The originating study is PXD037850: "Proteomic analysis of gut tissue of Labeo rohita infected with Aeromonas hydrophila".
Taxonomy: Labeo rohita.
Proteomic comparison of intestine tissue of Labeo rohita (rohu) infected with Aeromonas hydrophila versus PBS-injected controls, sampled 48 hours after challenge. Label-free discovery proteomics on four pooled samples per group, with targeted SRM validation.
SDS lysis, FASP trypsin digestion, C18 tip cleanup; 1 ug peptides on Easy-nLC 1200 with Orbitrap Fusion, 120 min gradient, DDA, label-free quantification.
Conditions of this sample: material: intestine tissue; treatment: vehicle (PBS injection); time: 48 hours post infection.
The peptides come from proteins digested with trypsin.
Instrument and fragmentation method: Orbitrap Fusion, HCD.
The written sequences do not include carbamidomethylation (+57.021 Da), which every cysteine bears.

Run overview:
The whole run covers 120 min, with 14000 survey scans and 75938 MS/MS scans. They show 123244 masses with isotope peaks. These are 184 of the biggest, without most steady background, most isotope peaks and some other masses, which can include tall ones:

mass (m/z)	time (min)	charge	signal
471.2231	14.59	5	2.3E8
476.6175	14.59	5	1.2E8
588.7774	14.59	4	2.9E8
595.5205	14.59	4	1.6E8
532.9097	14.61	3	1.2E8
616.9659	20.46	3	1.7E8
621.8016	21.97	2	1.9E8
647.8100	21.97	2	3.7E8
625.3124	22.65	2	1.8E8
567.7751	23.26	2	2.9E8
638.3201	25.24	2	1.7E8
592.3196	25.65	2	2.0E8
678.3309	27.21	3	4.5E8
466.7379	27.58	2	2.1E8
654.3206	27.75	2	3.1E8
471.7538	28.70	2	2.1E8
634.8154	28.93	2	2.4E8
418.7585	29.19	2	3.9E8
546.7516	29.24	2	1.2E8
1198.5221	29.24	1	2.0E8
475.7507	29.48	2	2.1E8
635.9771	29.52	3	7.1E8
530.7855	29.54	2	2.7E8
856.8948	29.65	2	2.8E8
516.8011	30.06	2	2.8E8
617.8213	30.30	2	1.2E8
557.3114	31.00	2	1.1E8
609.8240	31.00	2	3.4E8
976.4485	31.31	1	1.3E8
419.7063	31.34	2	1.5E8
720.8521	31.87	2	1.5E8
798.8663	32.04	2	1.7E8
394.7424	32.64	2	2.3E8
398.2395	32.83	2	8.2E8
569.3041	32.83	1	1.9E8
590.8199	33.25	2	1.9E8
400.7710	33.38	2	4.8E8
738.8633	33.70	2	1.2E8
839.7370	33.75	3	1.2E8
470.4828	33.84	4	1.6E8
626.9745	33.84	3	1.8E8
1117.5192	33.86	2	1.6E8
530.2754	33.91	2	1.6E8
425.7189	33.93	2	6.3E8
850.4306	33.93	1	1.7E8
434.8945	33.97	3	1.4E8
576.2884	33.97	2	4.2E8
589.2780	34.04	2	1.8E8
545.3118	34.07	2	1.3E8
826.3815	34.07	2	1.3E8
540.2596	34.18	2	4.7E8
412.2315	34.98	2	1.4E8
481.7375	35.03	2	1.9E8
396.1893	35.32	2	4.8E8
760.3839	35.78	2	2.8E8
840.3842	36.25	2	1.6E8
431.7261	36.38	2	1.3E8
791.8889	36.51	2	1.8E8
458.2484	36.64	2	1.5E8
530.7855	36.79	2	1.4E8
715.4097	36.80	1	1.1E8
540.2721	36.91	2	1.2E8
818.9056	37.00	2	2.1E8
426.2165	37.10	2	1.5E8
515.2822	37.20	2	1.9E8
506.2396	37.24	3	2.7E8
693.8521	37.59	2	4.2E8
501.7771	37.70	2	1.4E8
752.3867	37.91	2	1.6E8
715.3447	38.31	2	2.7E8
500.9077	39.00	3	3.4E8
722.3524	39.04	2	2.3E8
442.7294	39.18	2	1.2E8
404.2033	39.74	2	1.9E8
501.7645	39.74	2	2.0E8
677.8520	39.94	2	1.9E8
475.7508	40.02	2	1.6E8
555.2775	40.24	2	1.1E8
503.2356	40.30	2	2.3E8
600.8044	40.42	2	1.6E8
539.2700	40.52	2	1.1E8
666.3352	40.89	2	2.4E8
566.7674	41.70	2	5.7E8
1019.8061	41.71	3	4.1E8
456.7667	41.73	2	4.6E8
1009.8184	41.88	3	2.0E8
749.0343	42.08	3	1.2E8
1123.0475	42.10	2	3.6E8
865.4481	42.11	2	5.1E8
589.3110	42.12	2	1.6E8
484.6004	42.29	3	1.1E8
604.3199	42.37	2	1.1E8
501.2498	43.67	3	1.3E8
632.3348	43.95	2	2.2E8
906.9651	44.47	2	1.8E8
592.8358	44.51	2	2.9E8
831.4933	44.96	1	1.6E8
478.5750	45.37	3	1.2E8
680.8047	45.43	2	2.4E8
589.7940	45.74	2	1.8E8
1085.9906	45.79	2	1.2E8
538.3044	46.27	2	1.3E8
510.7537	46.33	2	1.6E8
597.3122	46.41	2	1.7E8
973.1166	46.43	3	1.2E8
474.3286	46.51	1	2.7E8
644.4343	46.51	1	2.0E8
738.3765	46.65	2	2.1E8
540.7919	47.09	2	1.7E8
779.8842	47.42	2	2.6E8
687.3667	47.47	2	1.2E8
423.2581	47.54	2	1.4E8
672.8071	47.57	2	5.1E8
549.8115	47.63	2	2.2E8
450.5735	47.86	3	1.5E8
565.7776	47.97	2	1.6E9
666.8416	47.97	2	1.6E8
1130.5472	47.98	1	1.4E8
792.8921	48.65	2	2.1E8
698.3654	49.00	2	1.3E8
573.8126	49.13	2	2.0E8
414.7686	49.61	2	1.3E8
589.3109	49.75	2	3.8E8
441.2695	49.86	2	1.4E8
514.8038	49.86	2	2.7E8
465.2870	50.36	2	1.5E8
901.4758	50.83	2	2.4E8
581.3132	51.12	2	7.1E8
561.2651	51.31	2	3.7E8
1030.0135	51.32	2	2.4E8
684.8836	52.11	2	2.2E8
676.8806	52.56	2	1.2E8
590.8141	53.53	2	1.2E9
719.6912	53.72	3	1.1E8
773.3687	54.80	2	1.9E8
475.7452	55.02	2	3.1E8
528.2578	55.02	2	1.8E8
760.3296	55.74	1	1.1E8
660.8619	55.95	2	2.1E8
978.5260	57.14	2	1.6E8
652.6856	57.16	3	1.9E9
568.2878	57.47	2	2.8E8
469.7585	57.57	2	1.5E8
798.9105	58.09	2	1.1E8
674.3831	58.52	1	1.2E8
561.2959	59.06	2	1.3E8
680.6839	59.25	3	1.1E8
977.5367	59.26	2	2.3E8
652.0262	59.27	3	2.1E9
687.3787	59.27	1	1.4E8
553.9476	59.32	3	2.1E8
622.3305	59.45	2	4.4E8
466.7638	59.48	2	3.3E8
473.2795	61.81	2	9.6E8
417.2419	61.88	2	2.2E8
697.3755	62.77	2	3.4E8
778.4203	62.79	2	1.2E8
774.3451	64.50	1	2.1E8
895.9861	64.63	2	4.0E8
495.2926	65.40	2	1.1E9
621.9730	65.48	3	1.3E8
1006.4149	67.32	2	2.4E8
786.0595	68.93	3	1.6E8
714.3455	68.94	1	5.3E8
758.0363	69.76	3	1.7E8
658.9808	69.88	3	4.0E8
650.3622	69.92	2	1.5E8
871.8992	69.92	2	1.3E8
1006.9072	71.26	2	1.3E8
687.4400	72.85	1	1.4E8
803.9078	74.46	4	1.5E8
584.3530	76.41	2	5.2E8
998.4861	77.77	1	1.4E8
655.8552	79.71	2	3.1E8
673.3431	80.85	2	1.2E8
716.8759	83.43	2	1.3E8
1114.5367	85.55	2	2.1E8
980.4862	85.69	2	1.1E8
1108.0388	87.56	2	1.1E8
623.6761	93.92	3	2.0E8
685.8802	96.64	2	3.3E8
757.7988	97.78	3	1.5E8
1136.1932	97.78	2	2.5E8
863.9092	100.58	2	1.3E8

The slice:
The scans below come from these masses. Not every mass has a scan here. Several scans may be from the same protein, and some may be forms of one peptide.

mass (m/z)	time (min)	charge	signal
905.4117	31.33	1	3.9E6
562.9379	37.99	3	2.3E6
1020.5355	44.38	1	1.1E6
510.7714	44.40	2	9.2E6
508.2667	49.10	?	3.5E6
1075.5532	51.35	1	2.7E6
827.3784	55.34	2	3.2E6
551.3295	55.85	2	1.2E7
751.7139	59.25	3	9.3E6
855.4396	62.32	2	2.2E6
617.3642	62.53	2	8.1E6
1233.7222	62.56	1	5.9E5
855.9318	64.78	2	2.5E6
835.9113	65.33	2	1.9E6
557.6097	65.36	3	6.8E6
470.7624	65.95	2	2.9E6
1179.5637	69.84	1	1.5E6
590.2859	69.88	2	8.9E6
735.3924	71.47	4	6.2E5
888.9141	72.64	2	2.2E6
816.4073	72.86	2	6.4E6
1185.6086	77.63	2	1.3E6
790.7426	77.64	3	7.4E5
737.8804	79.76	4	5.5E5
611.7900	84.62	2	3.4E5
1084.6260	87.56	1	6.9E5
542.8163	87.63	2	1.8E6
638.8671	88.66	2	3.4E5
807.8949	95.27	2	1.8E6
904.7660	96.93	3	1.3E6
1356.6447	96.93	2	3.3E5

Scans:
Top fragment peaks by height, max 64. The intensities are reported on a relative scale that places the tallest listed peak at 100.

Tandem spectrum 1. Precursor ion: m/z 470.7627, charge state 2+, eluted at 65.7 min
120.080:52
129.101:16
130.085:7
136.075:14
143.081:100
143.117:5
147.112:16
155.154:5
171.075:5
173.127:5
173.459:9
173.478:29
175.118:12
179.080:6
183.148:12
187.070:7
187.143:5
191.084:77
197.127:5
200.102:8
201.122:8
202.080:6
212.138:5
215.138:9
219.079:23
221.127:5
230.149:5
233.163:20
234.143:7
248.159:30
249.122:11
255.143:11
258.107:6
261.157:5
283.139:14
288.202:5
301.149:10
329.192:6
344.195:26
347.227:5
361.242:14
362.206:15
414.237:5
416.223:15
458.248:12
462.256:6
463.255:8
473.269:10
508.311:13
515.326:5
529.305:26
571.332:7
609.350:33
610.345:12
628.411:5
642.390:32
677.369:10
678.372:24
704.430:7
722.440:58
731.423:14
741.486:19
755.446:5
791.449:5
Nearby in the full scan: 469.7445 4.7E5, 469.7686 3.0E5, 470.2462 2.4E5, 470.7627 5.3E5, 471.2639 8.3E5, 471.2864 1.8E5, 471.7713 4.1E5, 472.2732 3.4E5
Peak assignments: 191.084 (a2+); 722.440 (y6+); 120.080 (imm. F); 248.159 (y2+); 344.195 (int LTF-H2O); 219.079 (b2+); 147.112 (y1+); 129.101 (y1-H2O+); 362.206 (int LTF); 361.242 (y3+); 508.311 (y4+); 463.255 (int TFIT); 130.085 (y1-NH3+); 704.430 (y6-H2O+); 230.149 (y2-H2O+)
Possible identities:
#1 SMLTFITK (firm, 99%)

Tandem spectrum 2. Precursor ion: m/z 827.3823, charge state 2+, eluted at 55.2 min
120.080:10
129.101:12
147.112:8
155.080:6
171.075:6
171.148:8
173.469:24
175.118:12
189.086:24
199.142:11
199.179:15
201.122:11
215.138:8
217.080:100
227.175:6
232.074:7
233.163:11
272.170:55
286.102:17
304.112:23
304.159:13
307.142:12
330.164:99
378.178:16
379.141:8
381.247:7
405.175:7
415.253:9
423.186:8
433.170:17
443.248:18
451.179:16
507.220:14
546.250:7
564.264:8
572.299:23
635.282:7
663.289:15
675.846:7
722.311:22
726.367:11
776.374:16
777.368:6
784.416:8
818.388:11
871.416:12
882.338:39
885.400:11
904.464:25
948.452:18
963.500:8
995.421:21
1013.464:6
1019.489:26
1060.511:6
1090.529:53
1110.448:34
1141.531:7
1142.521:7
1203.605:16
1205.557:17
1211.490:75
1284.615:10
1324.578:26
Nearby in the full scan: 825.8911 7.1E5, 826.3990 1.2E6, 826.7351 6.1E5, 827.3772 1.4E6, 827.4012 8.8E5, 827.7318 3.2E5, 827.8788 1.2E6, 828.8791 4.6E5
Peak assignments: 217.080 (b2+); 330.164 (b3+); 1211.490 (y10+); 882.338 (y7+); 1110.448 (y9+); 1324.578 (y11+); 189.086 (a2+); 722.311 (y6+); 995.421 (y8+); 443.248 (b4+); 378.178 (y3+); 199.179 (int II-CO); 507.220 (y4+); 129.101 (y1-H2O+); 307.142 (y2+); 415.253 (a4+); 147.112 (y1+); 215.138 (int IT); 232.074 (int AC); 635.282 (y5+); 227.175 (int II)
Possible identities:
#1 SEIITDICSQEACK (good, 90%)

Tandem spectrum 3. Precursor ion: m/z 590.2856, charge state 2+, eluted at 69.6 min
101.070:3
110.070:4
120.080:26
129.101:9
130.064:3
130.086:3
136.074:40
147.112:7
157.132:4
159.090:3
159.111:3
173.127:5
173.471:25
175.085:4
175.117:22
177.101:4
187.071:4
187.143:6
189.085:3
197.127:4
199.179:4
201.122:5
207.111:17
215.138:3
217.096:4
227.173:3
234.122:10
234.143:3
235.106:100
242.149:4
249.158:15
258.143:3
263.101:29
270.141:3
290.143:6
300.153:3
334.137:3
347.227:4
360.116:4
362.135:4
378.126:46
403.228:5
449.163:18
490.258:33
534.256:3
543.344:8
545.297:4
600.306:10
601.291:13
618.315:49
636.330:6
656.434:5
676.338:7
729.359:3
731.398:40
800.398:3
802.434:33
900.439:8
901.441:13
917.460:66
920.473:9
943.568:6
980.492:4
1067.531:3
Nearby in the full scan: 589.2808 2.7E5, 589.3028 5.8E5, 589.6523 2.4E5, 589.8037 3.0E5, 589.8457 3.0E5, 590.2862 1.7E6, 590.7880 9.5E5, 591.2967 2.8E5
Peak assignments: 235.106 (a2+); 917.460 (y8+); 618.315 (y5+); 378.126 (b3+); 731.398 (y6+); 802.434 (y7+); 490.258 (y4+); 263.101 (b2+); 120.080 (imm. F); 175.117 (y1+); 449.163 (b4+); 601.291 (y5-NH3+); 600.306 (y5-H2O+); 900.439 (y8-NH3+); 290.143 (y2+); 403.228 (y3+); 201.122 (int SI); 173.127 (int SI-CO); 242.149 (int LQ); 360.116 (b3-H2O+); 187.071 (int DA); 334.137 (int FDA); 101.070 (imm. Q); 300.153 (int DAL)
Possible identities:
#1 DFDALQSIDR (firm, 99%)

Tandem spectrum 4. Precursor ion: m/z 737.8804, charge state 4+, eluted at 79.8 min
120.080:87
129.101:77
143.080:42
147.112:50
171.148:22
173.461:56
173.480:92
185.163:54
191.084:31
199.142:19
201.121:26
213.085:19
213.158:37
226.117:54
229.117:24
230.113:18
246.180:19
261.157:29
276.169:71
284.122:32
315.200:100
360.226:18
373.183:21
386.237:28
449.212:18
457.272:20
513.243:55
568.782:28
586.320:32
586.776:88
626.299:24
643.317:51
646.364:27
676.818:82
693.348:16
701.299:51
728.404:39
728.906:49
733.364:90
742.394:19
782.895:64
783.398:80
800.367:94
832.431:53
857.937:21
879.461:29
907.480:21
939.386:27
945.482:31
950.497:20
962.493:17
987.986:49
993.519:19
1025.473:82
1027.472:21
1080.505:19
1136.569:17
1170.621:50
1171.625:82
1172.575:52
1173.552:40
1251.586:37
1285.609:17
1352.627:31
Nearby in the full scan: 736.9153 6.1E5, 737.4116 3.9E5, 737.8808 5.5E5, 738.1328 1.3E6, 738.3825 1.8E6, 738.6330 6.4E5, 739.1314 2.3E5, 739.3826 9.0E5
Peak assignments: 315.200 (y3+); 800.367 (b8+); 733.364 (y15++); 586.776 (b11++); 120.080 (imm. F); 1025.473 (b10+); 676.818 (y14++); 783.398 (y16++ 13C); 129.101 (y1-H2O+); 782.895 (y16++); 513.243 (b10++); 226.117 (int PQ); 185.163 (int LV-CO); 832.431 (y17++); 701.299 (b7+); 643.317 (b12++); 147.112 (y1+); 143.080 (int AA); 1251.586 (y13+); 213.158 (int LV); 1352.627 (y14+); 191.084 (a2+); 261.157 (int FL); 879.461 (y9+); 568.782 (y12++); 386.237 (y4+); 201.121 (y2-NH3+); 626.299 (y13++); 171.148 (int VV-CO); 373.183 (int PQF); 950.497 (y10+); 457.272 (y5+); 213.085 (int PD); 199.142 (int VV); 360.226 (int FLV); 449.212 (b9++); 1136.569 (y12+)
Possible identities:
#1 SMGGRPDVPQFLVVITDGEAHDAVAAPAK (firm, 99%)

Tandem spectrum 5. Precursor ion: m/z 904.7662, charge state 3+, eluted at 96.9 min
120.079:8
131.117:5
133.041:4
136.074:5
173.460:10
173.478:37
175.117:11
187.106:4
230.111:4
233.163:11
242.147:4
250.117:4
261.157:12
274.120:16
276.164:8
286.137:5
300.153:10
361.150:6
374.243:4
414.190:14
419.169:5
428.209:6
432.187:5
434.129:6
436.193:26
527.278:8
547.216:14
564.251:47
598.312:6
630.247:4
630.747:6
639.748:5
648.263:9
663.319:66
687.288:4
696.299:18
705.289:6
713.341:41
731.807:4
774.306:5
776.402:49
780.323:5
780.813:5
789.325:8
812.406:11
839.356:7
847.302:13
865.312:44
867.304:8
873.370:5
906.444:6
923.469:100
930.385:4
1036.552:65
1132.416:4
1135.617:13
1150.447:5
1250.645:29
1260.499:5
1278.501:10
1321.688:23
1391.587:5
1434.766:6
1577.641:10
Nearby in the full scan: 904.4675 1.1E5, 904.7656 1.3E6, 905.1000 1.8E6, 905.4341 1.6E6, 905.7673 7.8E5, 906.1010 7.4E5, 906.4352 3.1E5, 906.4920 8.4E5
Peak assignments: 923.469 (y7+); 663.319 (y5+); 1036.552 (y8+); 776.402 (y6+); 564.251 (y4+); 865.312 (b8+); 1250.645 (y10+); 436.193 (y3+); 1321.688 (y11+); 274.120 (b2+); 547.216 (b5+); 1135.617 (y9+); 847.302 (b8-H2O+); 261.157 (int IF); 175.117 (y1+); 233.163 (int IF-CO); 300.153 (int LAD); 1577.641 (b15+); 1278.501 (b12+); 648.263 (b6+); 120.079 (imm. F); 276.164 (y2+); 527.278 (int PSTQL); 1434.766 (y12+); 361.150 (b3+); 598.312 (int PSTQLA); 428.209 (int QLAD); 705.289 (b7+); 434.129 (int CSAD); 906.444 (y7-NH3+); 286.137 (int PST); 1260.499 (b12-H2O+); 419.169 (y3-NH3+); 432.187 (b4+); 1391.587 (b13+); 1150.447 (b11+); 230.111 (int TQ); 630.247 (b6-H2O+); 374.243 (int IFL); 242.147 (int QL); 133.041 (imm. C(cam))
Possible identities:
#1 LCSADTGCPSTQLADVIFLVQCTR (firm, 99%)

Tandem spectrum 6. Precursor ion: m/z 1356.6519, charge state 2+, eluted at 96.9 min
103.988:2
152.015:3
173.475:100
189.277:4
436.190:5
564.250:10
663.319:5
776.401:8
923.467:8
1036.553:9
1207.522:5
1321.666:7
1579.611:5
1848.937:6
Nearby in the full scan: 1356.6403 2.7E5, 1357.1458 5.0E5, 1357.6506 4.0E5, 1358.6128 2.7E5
Same neutral mass as scan 5, in a different charge state and at about the same time. Shared peaks include scan 5's y3+, y4+, y5+, y6+, y7+ and y8+.
Peak assignments: 564.250 (y4+); 1036.553 (y8+); 776.401 (y6+); 923.467 (y7+); 663.319 (y5+); 436.190 (y3+)
Possible identities:
#1 LCSADTGCPSTQLADVIFLVQCTR (good, 90%)

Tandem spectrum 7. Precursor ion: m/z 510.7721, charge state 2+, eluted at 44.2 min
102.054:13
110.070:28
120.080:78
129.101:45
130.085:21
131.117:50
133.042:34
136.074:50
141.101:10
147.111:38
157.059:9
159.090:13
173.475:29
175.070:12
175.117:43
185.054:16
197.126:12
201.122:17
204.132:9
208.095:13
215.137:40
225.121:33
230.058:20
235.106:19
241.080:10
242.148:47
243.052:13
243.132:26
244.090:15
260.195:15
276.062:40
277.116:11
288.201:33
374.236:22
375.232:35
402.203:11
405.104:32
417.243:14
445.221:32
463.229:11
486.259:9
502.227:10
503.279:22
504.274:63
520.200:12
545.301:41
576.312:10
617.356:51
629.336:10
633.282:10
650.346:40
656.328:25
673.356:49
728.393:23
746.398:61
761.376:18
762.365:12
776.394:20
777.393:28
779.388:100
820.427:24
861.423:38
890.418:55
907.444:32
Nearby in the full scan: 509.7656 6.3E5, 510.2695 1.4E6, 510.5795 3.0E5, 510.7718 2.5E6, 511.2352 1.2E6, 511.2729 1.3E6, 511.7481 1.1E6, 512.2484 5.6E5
Peak assignments: 779.388 (y6+); 120.080 (imm. F); 890.418 (y7-NH3+); 242.148 (b2+); 129.101 (y1-H2O+); 650.346 (y5+); 147.111 (y1+); 225.121 (b2-NH3+); 907.444 (y7+); 445.221 (y7-H2O++); 503.279 (y4+); 374.236 (y3+); 130.085 (y1-NH3+); 761.376 (y6-H2O+); 260.195 (y2+); 102.054 (imm. E); 520.200 (int EFEN); 762.365 (y6-NH3+)
Possible identities:
#1 LQEFENIK (firm, 99%)

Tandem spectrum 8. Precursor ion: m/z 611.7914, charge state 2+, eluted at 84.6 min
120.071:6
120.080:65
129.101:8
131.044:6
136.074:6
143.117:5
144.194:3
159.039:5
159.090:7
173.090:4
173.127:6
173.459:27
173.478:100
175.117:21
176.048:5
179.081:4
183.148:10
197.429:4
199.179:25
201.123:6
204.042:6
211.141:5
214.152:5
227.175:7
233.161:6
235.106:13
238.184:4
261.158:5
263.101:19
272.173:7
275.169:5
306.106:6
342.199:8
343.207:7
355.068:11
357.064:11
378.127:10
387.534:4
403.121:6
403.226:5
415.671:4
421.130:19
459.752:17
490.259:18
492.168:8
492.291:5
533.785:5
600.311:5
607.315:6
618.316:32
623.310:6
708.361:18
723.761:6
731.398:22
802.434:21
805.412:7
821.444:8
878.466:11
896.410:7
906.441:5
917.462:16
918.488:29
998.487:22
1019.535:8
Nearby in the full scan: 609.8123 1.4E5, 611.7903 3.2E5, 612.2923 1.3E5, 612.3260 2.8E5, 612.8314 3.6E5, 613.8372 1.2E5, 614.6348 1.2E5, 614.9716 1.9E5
Against scan 3, this peptide measures about 43.01 Da heavier. Shared peaks include scan 3's y1+, y3+, y4+, y5+, y6+, y7+ and y8+. Moved by the same mass: that scan's b2+ to 306.106, b3+ to 421.130, b4+ to 492.168.
Peak assignments: 120.080 (imm. F); 618.316 (y5+); 731.398 (y6+); 802.434 (y7+); 175.117 (y1+); 421.130 (b3+); 490.259 (y4+); 917.462 (y8+); 492.168 (b4+); 131.044 (a1+); 306.106 (b2+); 403.121 (b3-H2O+); 159.039 (b1+); 403.226 (y3+); 600.311 (y5-H2O+)
Possible identities:
#1 [Carbamyl]-DFDALQSIDR (good, 85%)
#2 another sequence or form (speculative, 15%)

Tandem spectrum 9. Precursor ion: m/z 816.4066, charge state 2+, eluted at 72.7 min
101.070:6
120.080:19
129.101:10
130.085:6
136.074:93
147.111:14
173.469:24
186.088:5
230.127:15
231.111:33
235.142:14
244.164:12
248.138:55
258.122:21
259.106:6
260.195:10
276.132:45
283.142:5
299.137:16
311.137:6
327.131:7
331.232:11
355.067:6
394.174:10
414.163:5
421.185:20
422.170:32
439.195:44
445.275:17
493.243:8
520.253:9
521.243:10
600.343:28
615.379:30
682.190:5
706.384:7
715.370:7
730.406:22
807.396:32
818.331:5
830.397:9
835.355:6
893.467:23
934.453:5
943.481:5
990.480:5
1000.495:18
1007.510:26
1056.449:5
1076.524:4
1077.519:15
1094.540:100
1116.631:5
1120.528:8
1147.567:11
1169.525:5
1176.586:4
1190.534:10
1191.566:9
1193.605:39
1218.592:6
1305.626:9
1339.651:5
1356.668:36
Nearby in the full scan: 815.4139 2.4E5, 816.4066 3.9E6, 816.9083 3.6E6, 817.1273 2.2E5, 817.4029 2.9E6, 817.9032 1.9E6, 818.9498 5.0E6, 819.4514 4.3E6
Peak assignments: 1094.540 (y10+); 136.074 (imm. Y); 248.138 (a2+); 276.132 (b2+); 439.195 (b3+); 1193.605 (y11+); 1356.668 (y12+); 807.396 (prec-H2O++); 422.170 (b3-NH3+); 615.379 (y6+); 1007.510 (y9+); 893.467 (y8+); 730.406 (y7+); 258.122 (b2-H2O+); 421.185 (b3-H2O+); 120.080 (imm. F); 445.275 (y4+); 1077.519 (y10-NH3+); 147.111 (y1+); 331.232 (y3+); 260.195 (y2+); 129.101 (y1-H2O+); 520.253 (b4-H2O+); 101.070 (a1+); 311.137 (int FY); 130.085 (y1-NH3+); 259.106 (b2-NH3+); 283.142 (int FY-CO); 990.480 (y9-NH3+); 1169.525 (b10-H2O+); 1339.651 (y12-NH3+); 1176.586 (y11-NH3+); 1076.524 (y10-H2O+)
Possible identities:
#1 QFYVSNYDGLNALK (firm, 99%)

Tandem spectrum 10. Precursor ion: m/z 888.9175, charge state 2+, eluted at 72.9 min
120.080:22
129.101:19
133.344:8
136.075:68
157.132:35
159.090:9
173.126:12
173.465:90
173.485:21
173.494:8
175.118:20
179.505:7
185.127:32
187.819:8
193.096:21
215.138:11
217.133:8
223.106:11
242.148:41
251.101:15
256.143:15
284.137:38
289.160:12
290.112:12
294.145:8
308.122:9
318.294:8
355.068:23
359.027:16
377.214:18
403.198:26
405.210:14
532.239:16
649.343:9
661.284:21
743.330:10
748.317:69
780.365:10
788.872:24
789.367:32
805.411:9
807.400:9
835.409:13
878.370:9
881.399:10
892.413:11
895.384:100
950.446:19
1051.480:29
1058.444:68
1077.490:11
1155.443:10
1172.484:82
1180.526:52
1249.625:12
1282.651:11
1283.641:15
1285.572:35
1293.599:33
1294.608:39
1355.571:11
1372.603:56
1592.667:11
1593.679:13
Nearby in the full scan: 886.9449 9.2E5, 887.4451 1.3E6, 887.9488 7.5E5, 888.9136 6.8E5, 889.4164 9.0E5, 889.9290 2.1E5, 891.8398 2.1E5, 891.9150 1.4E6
Peak assignments: 895.384 (y8+); 1172.484 (y10+); 748.317 (y7+); 136.075 (imm. Y); 1058.444 (y9+); 1372.603 (y12+); 242.148 (b3+); 1285.572 (y11+); 157.132 (a2+); 185.127 (b2+); 403.198 (y4+); 120.080 (imm. F); 661.284 (y6+); 175.118 (y1+); 377.214 (a4+); 532.239 (y5+); 251.101 (int YS); 405.210 (b4+); 1593.679 (y14+ 13C); 289.160 (y3+); 290.112 (int GYS-H2O); 1592.667 (y14+); 1355.571 (y12-NH3+); 223.106 (int YS-CO); 308.122 (int GYS)
Possible identities:
#1 ALGYSLNYFSEENGGR (firm, 99%)

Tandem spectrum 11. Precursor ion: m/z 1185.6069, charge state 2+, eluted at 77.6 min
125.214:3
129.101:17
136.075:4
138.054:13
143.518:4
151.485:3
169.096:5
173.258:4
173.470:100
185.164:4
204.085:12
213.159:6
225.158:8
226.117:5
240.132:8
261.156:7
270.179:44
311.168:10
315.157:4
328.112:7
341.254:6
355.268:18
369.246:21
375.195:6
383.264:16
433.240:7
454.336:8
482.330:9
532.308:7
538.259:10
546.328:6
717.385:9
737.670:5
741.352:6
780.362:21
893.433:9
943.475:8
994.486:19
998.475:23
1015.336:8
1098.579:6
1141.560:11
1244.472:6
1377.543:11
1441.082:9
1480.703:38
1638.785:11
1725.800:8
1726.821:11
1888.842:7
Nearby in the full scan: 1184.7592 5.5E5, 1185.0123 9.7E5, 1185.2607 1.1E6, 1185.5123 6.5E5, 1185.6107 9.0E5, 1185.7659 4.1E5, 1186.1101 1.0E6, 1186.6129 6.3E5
Peak assignments: 270.179 (b3+); 1480.703 (y12+); 369.246 (int GVIV); 780.362 (y6+); 994.486 (y8+); 355.268 (a4+); 129.101 (y1-H2O+); 383.264 (b4+); 1141.560 (y9+); 1638.785 (y14+); 538.259 (y4+); 482.330 (b5+); 893.433 (y7+); 454.336 (a5+); 1725.800 (y15+); 261.156 (y2+); 1888.842 (y16+); 375.195 (y3+); 136.075 (imm. Y)
Possible identities:
#1 IGVIVYSGTPNQFTLNQYNNK (firm, 99%)

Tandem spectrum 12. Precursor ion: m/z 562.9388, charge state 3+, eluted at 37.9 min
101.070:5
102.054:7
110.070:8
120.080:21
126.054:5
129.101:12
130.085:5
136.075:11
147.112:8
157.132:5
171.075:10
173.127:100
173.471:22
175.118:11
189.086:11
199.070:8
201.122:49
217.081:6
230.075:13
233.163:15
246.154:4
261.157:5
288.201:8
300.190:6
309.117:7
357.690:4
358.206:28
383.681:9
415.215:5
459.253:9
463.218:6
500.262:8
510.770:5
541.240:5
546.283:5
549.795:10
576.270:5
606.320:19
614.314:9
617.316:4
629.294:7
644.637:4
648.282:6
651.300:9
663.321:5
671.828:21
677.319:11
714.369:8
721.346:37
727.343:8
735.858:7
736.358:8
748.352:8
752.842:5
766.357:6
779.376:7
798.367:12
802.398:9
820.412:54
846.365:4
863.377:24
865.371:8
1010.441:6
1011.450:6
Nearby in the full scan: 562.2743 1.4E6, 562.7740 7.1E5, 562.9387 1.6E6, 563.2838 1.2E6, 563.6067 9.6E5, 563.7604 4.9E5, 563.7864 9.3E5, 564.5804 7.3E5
Peak assignments: 671.828 (y11++); 175.118 (y1+); 189.086 (a2+); 549.795 (y9++); 614.314 (y10++); 288.201 (y2+); 500.262 (y8++); 199.070 (b2-H2O+); 714.369 (y6+); 727.343 (y12-NH3++); 736.358 (y12++ 13C); 735.858 (y12++); 779.376 (y13++); 102.054 (a1+); 217.081 (b2+); 101.070 (imm. Q); 546.283 (y4+); 663.321 (y11-NH3++); 357.690 (y6++); 617.316 (y5+)
Possible identities:
#1 ESQDEVREPAEELR (firm, 99%)

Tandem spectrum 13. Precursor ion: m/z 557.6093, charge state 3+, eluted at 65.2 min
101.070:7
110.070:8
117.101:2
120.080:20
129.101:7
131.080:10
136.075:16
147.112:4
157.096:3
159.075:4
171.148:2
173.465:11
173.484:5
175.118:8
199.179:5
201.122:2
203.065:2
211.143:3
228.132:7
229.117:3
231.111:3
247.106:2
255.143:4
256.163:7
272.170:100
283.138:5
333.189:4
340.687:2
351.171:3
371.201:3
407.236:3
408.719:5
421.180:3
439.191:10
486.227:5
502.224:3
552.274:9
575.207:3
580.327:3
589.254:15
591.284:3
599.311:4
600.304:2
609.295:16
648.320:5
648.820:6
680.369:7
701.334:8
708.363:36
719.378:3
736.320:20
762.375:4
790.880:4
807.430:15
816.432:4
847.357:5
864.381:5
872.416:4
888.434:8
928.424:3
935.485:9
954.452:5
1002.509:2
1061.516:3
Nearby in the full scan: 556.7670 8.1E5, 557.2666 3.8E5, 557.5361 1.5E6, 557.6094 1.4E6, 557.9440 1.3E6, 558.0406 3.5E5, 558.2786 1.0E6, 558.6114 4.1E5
Peak assignments: 272.170 (y2+); 708.363 (b7+); 120.080 (imm. F); 736.320 (y6+); 609.295 (b6+); 589.254 (y5+); 807.430 (b8+); 439.191 (b4+); 935.485 (b9+); 552.274 (b5+); 110.070 (imm. H); 175.118 (y1+); 680.369 (a7+); 101.070 (imm. Q); 129.101 (int GV-CO); 256.163 (int GVV); 228.132 (int VQ); 847.357 (y7-NH3+); 864.381 (y7+); 255.143 (y2-NH3+); 157.096 (int GV); 407.236 (int VHIG); 502.224 (y4+); 591.284 (b6-H2O+); 421.180 (b4-H2O+); 203.065 (b2+)
Possible identities:
#1 DSVHIGVVQFSDDPR (firm, 99%)

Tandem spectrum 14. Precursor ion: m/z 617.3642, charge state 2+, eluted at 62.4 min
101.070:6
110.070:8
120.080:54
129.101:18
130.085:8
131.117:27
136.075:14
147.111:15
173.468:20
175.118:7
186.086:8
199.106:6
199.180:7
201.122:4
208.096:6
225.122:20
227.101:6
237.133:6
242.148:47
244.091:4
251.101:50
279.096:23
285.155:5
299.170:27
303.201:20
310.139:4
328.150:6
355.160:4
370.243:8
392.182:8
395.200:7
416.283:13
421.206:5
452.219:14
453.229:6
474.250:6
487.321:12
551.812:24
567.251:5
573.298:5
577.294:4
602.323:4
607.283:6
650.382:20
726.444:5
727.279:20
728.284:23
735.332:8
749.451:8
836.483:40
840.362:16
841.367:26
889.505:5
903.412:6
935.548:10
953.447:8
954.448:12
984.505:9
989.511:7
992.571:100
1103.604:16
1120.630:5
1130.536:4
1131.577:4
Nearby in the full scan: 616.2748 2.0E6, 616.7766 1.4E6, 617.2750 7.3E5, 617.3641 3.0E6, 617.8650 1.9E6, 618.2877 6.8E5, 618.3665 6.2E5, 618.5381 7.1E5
Peak assignments: 992.571 (y10+); 242.148 (b2+); 836.483 (y8+); 299.170 (b3+); 551.812 (y11-H2O++); 225.122 (b2-NH3+); 303.201 (y3+); 650.382 (y6+); 129.101 (y1-H2O+); 1103.604 (y11-NH3+); 147.111 (y1+); 136.075 (imm. Y); 416.283 (y4+); 487.321 (y5+); 935.548 (y9+); 749.451 (y7+); 186.086 (int QG); 130.085 (y1-NH3+); 101.070 (imm. Q); 1120.630 (y11+); 285.155 (int QGV); 421.206 (int SVYA)
Possible identities:
#1 IQGVSVYAIGVK (firm, 99%)

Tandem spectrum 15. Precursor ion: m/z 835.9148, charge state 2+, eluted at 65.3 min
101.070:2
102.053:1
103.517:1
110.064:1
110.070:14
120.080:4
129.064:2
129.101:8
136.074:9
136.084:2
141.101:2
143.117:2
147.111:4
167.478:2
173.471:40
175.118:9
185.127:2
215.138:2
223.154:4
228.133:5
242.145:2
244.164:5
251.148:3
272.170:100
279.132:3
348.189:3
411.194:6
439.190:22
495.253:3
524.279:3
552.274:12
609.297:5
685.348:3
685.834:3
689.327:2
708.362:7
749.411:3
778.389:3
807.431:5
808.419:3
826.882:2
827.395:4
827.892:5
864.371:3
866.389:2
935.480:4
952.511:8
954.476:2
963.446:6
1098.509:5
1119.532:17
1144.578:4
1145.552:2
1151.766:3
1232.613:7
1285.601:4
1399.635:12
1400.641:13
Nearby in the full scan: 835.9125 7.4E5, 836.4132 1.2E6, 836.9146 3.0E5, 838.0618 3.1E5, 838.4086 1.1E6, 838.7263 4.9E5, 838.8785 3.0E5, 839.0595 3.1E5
The same neutral mass as scan 13, in a different charge state and at about the same time. Recurring here: scan 13's b5+, b6+, b7+, b8+, b9+, y1+, y2+ and y7+.
Peak assignments: 272.170 (y2+); 439.190 (b4+); 1119.532 (y10+); 110.070 (imm. H); 1400.641 (b13+ 13C); 552.274 (b5+); 1399.635 (b13+); 175.118 (y1+); 708.362 (b7+); 1232.613 (y11+); 411.194 (a4+); 963.446 (y8+); 827.892 (prec-NH3++ 13C); 807.431 (b8+); 609.297 (b6+); 228.133 (int VQ); 827.395 (prec-NH3++); 223.154 (int HI-CO); 935.480 (b9+); 120.080 (imm. F); 251.148 (int HI); 685.348 (y12++); 524.279 (a5+); 778.389 (y14++); 864.371 (y7+); 101.070 (imm. Q)
Possible identities:
#1 DSVHIGVVQFSDDPR (firm, 99%)

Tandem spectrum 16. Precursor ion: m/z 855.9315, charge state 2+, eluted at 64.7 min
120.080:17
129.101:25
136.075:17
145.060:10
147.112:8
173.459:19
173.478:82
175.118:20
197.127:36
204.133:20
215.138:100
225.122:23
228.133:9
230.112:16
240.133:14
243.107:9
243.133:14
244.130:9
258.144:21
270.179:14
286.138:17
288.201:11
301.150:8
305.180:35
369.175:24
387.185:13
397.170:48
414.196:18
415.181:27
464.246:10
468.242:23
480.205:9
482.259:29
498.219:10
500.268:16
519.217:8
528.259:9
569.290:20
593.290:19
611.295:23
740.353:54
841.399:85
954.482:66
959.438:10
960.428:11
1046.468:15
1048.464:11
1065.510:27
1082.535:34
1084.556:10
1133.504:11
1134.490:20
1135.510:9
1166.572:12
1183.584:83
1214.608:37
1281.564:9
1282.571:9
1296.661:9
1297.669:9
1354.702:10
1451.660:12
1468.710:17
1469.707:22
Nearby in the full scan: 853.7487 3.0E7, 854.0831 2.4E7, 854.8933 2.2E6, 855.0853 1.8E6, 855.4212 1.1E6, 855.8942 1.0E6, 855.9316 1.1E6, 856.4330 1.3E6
Peak assignments: 215.138 (a2+); 841.399 (y8+); 1183.584 (y11+); 954.482 (y9+); 740.353 (y7+); 397.170 (b4-H2O+); 305.180 (y3+); 1082.535 (y10+); 415.181 (b4+); 1065.510 (y10-NH3+); 129.101 (y1-H2O+); 225.122 (b2-H2O+); 611.295 (b6-H2O+); 468.242 (y4+); 1469.707 (y14+ 13C); 204.133 (y2+); 569.290 (y5+); 1468.710 (y14+); 286.138 (int IN[Deamidated]G); 136.075 (imm. Y); 230.112 (int TQ); 500.268 (a5+); 243.133 (b2+); 387.185 (a4+); 1166.572 (y11-NH3+); 1297.669 (y12+ 13C); 1296.661 (y12+); 480.205 (int NTYT); 528.259 (b5+); 147.112 (y1+)
Possible identities:
#1 EIN[Deamidated]GITQLTGNTYTGK (firm, 98%)

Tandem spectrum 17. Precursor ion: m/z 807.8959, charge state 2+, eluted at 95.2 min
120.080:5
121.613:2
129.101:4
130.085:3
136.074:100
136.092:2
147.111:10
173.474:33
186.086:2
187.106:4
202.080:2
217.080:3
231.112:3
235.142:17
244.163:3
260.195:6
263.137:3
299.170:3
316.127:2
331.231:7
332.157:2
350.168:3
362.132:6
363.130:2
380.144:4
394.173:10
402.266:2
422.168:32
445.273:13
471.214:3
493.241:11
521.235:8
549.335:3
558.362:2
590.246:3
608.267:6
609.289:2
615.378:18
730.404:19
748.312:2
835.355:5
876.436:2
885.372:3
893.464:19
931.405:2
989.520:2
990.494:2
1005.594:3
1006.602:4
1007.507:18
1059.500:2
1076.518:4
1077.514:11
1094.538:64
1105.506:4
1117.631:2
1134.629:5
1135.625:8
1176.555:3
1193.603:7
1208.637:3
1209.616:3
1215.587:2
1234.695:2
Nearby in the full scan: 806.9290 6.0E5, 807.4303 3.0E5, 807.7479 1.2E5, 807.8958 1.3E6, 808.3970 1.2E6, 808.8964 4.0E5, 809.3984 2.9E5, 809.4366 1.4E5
Compared with scan 9, the neutral mass is about 17.02 Da lighter. Shared peaks include that scan's y3+, y4+, y6+, y7+, y8+, y9+, y10+ and y11+. Shifted by that mass: scan 9's b3+ to 422.168.
Peak assignments: 136.074 (imm. Y); 1094.538 (y10+); 422.168 (b3+); 893.464 (y8+); 730.404 (y7+); 615.378 (y6+); 1007.507 (y9+); 235.142 (int YV-CO); 445.273 (y4+); 493.241 (a4+); 1077.514 (y10-NH3+); 147.111 (y1+); 394.173 (a3+); 521.235 (b4+); 1193.603 (y11+); 331.231 (y3+); 608.267 (b5+); 260.195 (y2+); 120.080 (imm. F); 187.106 (int VS); 1076.518 (y10-H2O+); 129.101 (y1-H2O+); 350.168 (int YVS); 130.085 (y1-NH3+); 885.372 (b7+); 231.112 (a2+); 263.137 (int YV); 299.170 (int LNA); 558.362 (y5+); 202.080 (int SN); 876.436 (y8-NH3+); 332.157 (int YVS-H2O); 186.086 (int NA)
Possible identities:
#1 [Gln->pyro-Glu]-QFYVSNYDGLNALK (firm, 99%)
Apparently also in the isolation window: ESYVETELIFALAK (2+, m/z 806.93): 217.080 (b2+); 380.144 (b3+); 402.266 (y4+); 549.335 (y5+); 1005.594 (y9+); 1134.629 (y10+)

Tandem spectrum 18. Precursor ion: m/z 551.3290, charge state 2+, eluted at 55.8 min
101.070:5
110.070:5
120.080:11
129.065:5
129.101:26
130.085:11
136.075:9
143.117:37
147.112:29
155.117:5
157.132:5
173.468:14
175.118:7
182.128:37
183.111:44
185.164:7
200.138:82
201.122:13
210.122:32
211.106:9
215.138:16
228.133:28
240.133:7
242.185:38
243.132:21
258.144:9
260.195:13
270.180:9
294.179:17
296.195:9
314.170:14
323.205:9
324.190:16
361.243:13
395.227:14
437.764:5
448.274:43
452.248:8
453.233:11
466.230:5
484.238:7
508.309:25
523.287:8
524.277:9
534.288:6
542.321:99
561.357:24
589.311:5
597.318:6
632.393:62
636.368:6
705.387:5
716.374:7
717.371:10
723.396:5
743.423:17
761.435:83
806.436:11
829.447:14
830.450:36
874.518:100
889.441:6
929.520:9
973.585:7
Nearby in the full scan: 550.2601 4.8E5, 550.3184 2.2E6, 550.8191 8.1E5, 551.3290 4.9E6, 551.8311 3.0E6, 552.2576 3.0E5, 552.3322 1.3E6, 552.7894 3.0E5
Peak assignments: 874.518 (y8+); 542.321 (prec-H2O++); 761.435 (y7+); 200.138 (a2+); 632.393 (y6+); 183.111 (int IS-H2O); 448.274 (y4+); 242.185 (y2-H2O+); 210.122 (b2-H2O+); 147.112 (y1+); 228.133 (b2+); 129.101 (y1-H2O+); 561.357 (y5+); 243.132 (int IE); 743.423 (y7-H2O+); 215.138 (int TL); 324.190 (b3-NH3+); 314.170 (int IEA); 201.122 (int IS); 260.195 (y2+); 361.243 (y3+); 453.233 (b4-NH3+); 130.085 (y1-NH3+); 323.205 (b3-H2O+); 211.106 (b2-NH3+); 452.248 (b4-H2O+); 523.287 (b5-H2O+); 973.585 (y9+); 636.368 (b6-H2O+); 101.070 (a1+); 437.764 (y8++); 723.396 (b7-H2O+)
Possible identities:
#1 QVIEAISTLK (firm, 99%)

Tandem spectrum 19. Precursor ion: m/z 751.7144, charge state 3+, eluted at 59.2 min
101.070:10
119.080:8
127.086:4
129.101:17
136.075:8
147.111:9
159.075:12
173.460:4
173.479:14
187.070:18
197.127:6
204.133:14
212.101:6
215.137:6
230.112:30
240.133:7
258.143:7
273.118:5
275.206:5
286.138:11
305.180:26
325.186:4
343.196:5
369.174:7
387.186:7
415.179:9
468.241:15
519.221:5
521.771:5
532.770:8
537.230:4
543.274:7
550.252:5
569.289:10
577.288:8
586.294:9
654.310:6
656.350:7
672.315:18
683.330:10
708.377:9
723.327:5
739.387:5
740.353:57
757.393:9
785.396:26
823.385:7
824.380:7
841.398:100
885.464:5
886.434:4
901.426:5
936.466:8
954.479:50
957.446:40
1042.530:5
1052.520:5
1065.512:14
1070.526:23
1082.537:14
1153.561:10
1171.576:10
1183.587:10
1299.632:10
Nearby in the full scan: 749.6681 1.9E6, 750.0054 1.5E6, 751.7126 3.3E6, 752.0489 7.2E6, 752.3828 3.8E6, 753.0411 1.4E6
Against scan 16, the neutral mass is about 542.27 Da heavier. The peaks in common include that scan's y3+, y4+, y5+, y7+, y8+, y9+, y10+ and y11+. Moved by the same mass: that scan's b2+ to 785.396 (b7+ here), b4+ to 957.446 (b9+ here), b5+ to 1070.526 (b10+ here).
Peak assignments: 841.398 (y8+); 740.353 (y7+); 954.479 (y9+); 957.446 (b9+); 230.112 (int TQ); 785.396 (b7+); 305.180 (y3+); 1070.526 (b10+); 672.315 (b6+); 187.070 (b2+); 129.101 (y1-H2O+); 468.241 (y4+); 1082.537 (y10+); 204.133 (y2+); 1065.512 (y10-NH3+); 159.075 (a2+); 286.138 (b3+); 1183.587 (y11+); 1299.632 (b12+); 1171.576 (b11+); 101.070 (imm. Q); 1153.561 (b11-H2O+); 683.330 (y6+); 569.289 (y5+); 147.111 (y1+); 757.393 (b14++); 415.179 (b4+); 586.294 (b11++); 577.288 (b11-H2O++); 936.466 (y9-H2O+); 532.770 (y10-H2O++); 136.075 (imm. Y); 387.186 (a4+); 543.274 (b5+); 824.380 (y8-NH3+); 258.143 (a3+); 823.385 (y8-H2O+); 212.101 (int TQ-H2O); 654.310 (b6-H2O+); 215.137 (int IT); 197.127 (int IT-H2O); 1052.520 (b10-H2O+); 273.118 (int TGN); 343.196 (int ITQ); 723.327 (y7-NH3+); 1042.530 (a10+); 325.186 (int ITQ-H2O)
Possible identities:
#1 GEVEKEIN[Deamidated]GITQLTGNTYTGK (good, 95%)

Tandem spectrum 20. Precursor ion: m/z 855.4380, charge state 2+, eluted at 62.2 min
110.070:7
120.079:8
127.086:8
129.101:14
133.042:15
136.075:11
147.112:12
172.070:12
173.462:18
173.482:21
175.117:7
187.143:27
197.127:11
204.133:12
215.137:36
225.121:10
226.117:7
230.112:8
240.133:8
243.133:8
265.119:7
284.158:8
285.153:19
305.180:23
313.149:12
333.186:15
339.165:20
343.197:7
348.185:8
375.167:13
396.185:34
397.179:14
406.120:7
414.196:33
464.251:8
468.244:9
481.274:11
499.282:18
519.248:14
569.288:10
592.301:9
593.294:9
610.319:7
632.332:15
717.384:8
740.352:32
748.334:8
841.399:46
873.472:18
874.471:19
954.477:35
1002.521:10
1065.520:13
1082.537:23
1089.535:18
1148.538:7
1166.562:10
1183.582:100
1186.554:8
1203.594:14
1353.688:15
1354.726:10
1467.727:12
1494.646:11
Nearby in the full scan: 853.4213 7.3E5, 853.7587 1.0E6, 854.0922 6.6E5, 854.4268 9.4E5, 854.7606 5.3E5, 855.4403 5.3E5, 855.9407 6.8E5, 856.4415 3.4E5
Relative to scan 16, this peptide measures about 0.99 Da lighter. Recurring here: that scan's y3+, y4+, y5+, y7+, y8+, y9+, y10+ and y11+. Moved by the same mass: scan 16's b4+ to 414.196, y14+ to 1467.727.
Peak assignments: 1183.582 (y11+); 841.399 (y8+); 215.137 (a2+); 954.477 (y9+); 396.185 (b4-H2O+); 414.196 (b4+); 740.352 (y7+); 305.180 (y3+); 1082.537 (y10+); 339.165 (b3-H2O+); 285.153 (int ING); 1353.688 (y13+); 129.101 (y1-H2O+); 1065.520 (y10-NH3+); 204.133 (y2+); 172.070 (int NG); 1467.727 (y14+); 147.112 (y1+); 136.075 (imm. Y); 225.121 (b2-H2O+); 1166.562 (y11-NH3+); 569.288 (y5+); 468.244 (y4+); 592.301 (y11++); 230.112 (int TQ); 243.133 (b2+); 610.319 (b6-H2O+); 265.119 (int TY); 343.197 (int ITQ)
Possible identities:
#1 EINGITQLTGNTYTGK (firm, 99%)
Apparently also in the isolation window: TICMNSEQILADGTR (2+, m/z 854.90): 175.117 (y1+); 333.186 (y3+); 375.167 (b3+); 519.248 (y5+); 632.332 (y6+); 873.472 (y8+); 1002.521 (y9+); 1203.594 (y11+)

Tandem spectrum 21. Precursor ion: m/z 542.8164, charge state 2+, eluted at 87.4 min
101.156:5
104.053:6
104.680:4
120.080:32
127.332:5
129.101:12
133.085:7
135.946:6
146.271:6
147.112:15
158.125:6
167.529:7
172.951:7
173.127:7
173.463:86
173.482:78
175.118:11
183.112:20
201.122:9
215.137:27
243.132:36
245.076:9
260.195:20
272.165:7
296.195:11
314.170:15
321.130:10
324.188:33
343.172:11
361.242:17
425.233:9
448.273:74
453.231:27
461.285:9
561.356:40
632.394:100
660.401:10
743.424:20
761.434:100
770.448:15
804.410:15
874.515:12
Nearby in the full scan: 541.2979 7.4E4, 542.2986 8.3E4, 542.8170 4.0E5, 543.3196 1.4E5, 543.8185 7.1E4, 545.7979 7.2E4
Relative to scan 18, this peptide measures about 17.03 Da lighter. The peaks in common include that scan's y1+, y2+, y3+, y4+, y5+, y6+, y7+ and y8+.
Peak assignments: 761.434 (y7+); 632.394 (y6+); 448.273 (y4+); 561.356 (y5+); 243.132 (int IE); 324.188 (b3+); 453.231 (b4+); 215.137 (int TL); 183.112 (a2+); 260.195 (y2+); 743.424 (y7-H2O+); 361.242 (y3+); 314.170 (int IEA); 147.112 (y1+); 874.515 (y8+); 129.101 (y1-H2O+); 296.195 (a3+); 201.122 (int IS); 425.233 (a4+); 173.127 (int IS-CO)
Possible identities:
#1 [Gln->pyro-Glu]-QVIEAISTLK (firm, 99%)

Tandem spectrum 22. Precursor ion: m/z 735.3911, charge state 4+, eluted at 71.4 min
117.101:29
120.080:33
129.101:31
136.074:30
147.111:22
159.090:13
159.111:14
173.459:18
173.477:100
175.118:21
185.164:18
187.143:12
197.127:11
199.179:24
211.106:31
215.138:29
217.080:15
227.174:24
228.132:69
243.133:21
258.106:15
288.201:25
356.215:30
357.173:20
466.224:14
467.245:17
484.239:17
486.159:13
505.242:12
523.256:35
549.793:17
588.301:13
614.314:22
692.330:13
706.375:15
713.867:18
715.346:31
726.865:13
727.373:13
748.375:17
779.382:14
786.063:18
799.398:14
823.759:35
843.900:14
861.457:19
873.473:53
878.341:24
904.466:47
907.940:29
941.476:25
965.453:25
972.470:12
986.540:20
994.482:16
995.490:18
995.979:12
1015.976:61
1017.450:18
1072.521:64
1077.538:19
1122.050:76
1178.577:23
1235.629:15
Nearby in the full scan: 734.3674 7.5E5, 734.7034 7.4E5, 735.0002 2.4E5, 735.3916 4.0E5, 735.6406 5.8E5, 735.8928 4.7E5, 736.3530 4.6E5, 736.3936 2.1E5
Against scan 12, the neutral mass is about 1251.74 Da heavier. Recurring here: that scan's y1+, y2+, y9++ and y10++.
Peak assignments: 1122.050 (y19++); 228.132 (b2+); 1072.521 (y18++); 1015.976 (y17++); 904.466 (y23+++); 823.759 (y21+++); 715.346 (y18+++); 211.106 (b2-NH3+); 356.215 (int EIL); 215.138 (int IT); 907.940 (y15++); 288.201 (y2+); 965.453 (y16++); 227.174 (int IL); 199.179 (int IL-CO); 614.314 (y10++); 243.133 (int EI); 175.118 (y1+); 357.173 (b3+); 861.457 (y22+++); 786.063 (y20+++); 748.375 (y19+++); 549.793 (y9++); 217.080 (int TD); 258.106 (int QE); 843.900 (y14++); 187.143 (int IT-CO); 197.127 (int IT-H2O)
Possible identities:
#1 VQEILIVITDKESQDEVREPAEELR (firm, 99%)

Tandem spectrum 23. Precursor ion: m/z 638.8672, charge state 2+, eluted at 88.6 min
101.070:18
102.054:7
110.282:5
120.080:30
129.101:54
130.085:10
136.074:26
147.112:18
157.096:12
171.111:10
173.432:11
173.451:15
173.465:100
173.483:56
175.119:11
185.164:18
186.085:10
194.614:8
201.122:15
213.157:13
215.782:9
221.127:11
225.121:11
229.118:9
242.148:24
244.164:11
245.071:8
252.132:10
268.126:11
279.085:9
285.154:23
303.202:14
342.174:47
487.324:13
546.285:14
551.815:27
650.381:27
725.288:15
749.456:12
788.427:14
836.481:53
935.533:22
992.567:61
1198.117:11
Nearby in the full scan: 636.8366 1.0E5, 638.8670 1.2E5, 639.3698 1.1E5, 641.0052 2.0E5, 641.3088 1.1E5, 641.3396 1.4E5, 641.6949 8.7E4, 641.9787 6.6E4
Relative to scan 14, the neutral mass is about 43.01 Da heavier. The peaks in common include that scan's y1+, y3+, y5+, y6+, y7+, y8+ and y10+. Shifted by that mass: scan 14's b2+ to 285.154, b3+ to 342.174.
Peak assignments: 992.567 (y10+); 129.101 (a1+); 836.481 (y8+); 342.174 (b3+); 650.381 (y6+); 551.815 (y11-H2O++); 136.074 (imm. Y); 242.148 (int AIG); 285.154 (b2+); 101.070 (imm. Q); 147.112 (y1+); 303.202 (y3+); 487.324 (y5+); 749.456 (y7+); 157.096 (b1+); 268.126 (b2-NH3+); 186.085 (int QG); 130.085 (y1-NH3+); 171.111 (int IG)
Possible identities:
#1 [Carbamyl]-IQGVSVYAIGVK (good, 85%)
#2 another sequence or form (speculative, 15%)

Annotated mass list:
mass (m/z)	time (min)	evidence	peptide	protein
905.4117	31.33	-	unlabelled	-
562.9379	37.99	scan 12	ESQDEVREPAEELR	Collagen alpha-6(VI) chain (A0ABQ8LZM1)
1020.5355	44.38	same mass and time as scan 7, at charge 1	LQEFENIK	Collagen alpha-6(VI) chain (A0ABQ8LZM1)
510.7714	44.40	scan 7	LQEFENIK	Collagen alpha-6(VI) chain (A0ABQ8LZM1)
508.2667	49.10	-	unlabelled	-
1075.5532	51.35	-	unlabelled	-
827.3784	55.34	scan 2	SEIITDICSQEACK	Collagen alpha-6(VI) chain (A0ABQ8LZM1)
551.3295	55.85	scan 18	QVIEAISTLK	Collagen alpha-6(VI) chain (A0ABQ8LZM1)
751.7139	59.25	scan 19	GEVEKEIN[Deamidated]GITQLTGNTYTGK	Collagen alpha-6(VI) chain (A0ABQ8LZM1)
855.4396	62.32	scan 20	EINGITQLTGNTYTGK	Collagen alpha-6(VI) chain (A0ABQ8LZM1)
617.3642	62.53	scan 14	IQGVSVYAIGVK	Collagen alpha-6(VI) chain (A0ABQ8LZM1)
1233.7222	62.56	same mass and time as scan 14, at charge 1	IQGVSVYAIGVK	Collagen alpha-6(VI) chain (A0ABQ8LZM1)
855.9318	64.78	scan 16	EIN[Deamidated]GITQLTGNTYTGK	Collagen alpha-6(VI) chain (A0ABQ8LZM1)
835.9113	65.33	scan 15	DSVHIGVVQFSDDPR	Collagen alpha-6(VI) chain (A0ABQ8LZM1)
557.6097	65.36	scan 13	DSVHIGVVQFSDDPR	Collagen alpha-6(VI) chain (A0ABQ8LZM1)
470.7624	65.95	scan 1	SMLTFITK	Collagen alpha-6(VI) chain (A0ABQ8LZM1)
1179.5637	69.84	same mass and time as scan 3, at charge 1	DFDALQSIDR	Collagen alpha-6(VI) chain (A0ABQ8LZM1)
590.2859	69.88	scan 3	DFDALQSIDR	Collagen alpha-6(VI) chain (A0ABQ8LZM1)
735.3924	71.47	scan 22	VQEILIVITDKESQDEVREPAEELR	Collagen alpha-6(VI) chain (A0ABQ8LZM1)
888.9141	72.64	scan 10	ALGYSLNYFSEENGGR	Collagen alpha-6(VI) chain (A0ABQ8LZM1)
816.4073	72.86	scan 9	QFYVSNYDGLNALK	Collagen alpha-6(VI) chain (A0ABQ8LZM1)
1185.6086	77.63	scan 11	IGVIVYSGTPNQFTLNQYNNK	Collagen alpha-6(VI) chain (A0ABQ8LZM1)
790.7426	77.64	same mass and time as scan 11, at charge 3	IGVIVYSGTPNQFTLNQYNNK	Collagen alpha-6(VI) chain (A0ABQ8LZM1)
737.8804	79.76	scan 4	SMGGRPDVPQFLVVITDGEAHDAVAAPAK	Collagen alpha-6(VI) chain (A0ABQ8LZM1)
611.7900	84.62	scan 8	[Carbamyl]-DFDALQSIDR	Collagen alpha-6(VI) chain (A0ABQ8LZM1)
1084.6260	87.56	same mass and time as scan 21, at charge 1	[Gln->pyro-Glu]-QVIEAISTLK	Collagen alpha-6(VI) chain (A0ABQ8LZM1)
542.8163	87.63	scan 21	[Gln->pyro-Glu]-QVIEAISTLK	Collagen alpha-6(VI) chain (A0ABQ8LZM1)
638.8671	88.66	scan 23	[Carbamyl]-IQGVSVYAIGVK	Collagen alpha-6(VI) chain (A0ABQ8LZM1)
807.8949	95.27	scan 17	[Gln->pyro-Glu]-QFYVSNYDGLNALK	Collagen alpha-6(VI) chain (A0ABQ8LZM1)
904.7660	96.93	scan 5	LCSADTGCPSTQLADVIFLVQCTR	Collagen alpha-6(VI) chain (A0ABQ8LZM1)
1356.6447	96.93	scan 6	LCSADTGCPSTQLADVIFLVQCTR	Collagen alpha-6(VI) chain (A0ABQ8LZM1)

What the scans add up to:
- Scans 1, 2, 3, 4, 5, 6, 7, 8, 9, 10, 11, 12, 13, 14, 15, 16, 17, 18, 19, 20, 21, 22 and 23: 16 peptides of Collagen alpha-6(VI) chain (H4Q32_017381, A0ABQ8LZM1). These scans cover residues 649-685, 702-729, 752-759, 769-783, 795-815, 827-855, 892-901, 907-930, 934-941, 960-980, 982-991 and 1002-1017 of its 2437 residues.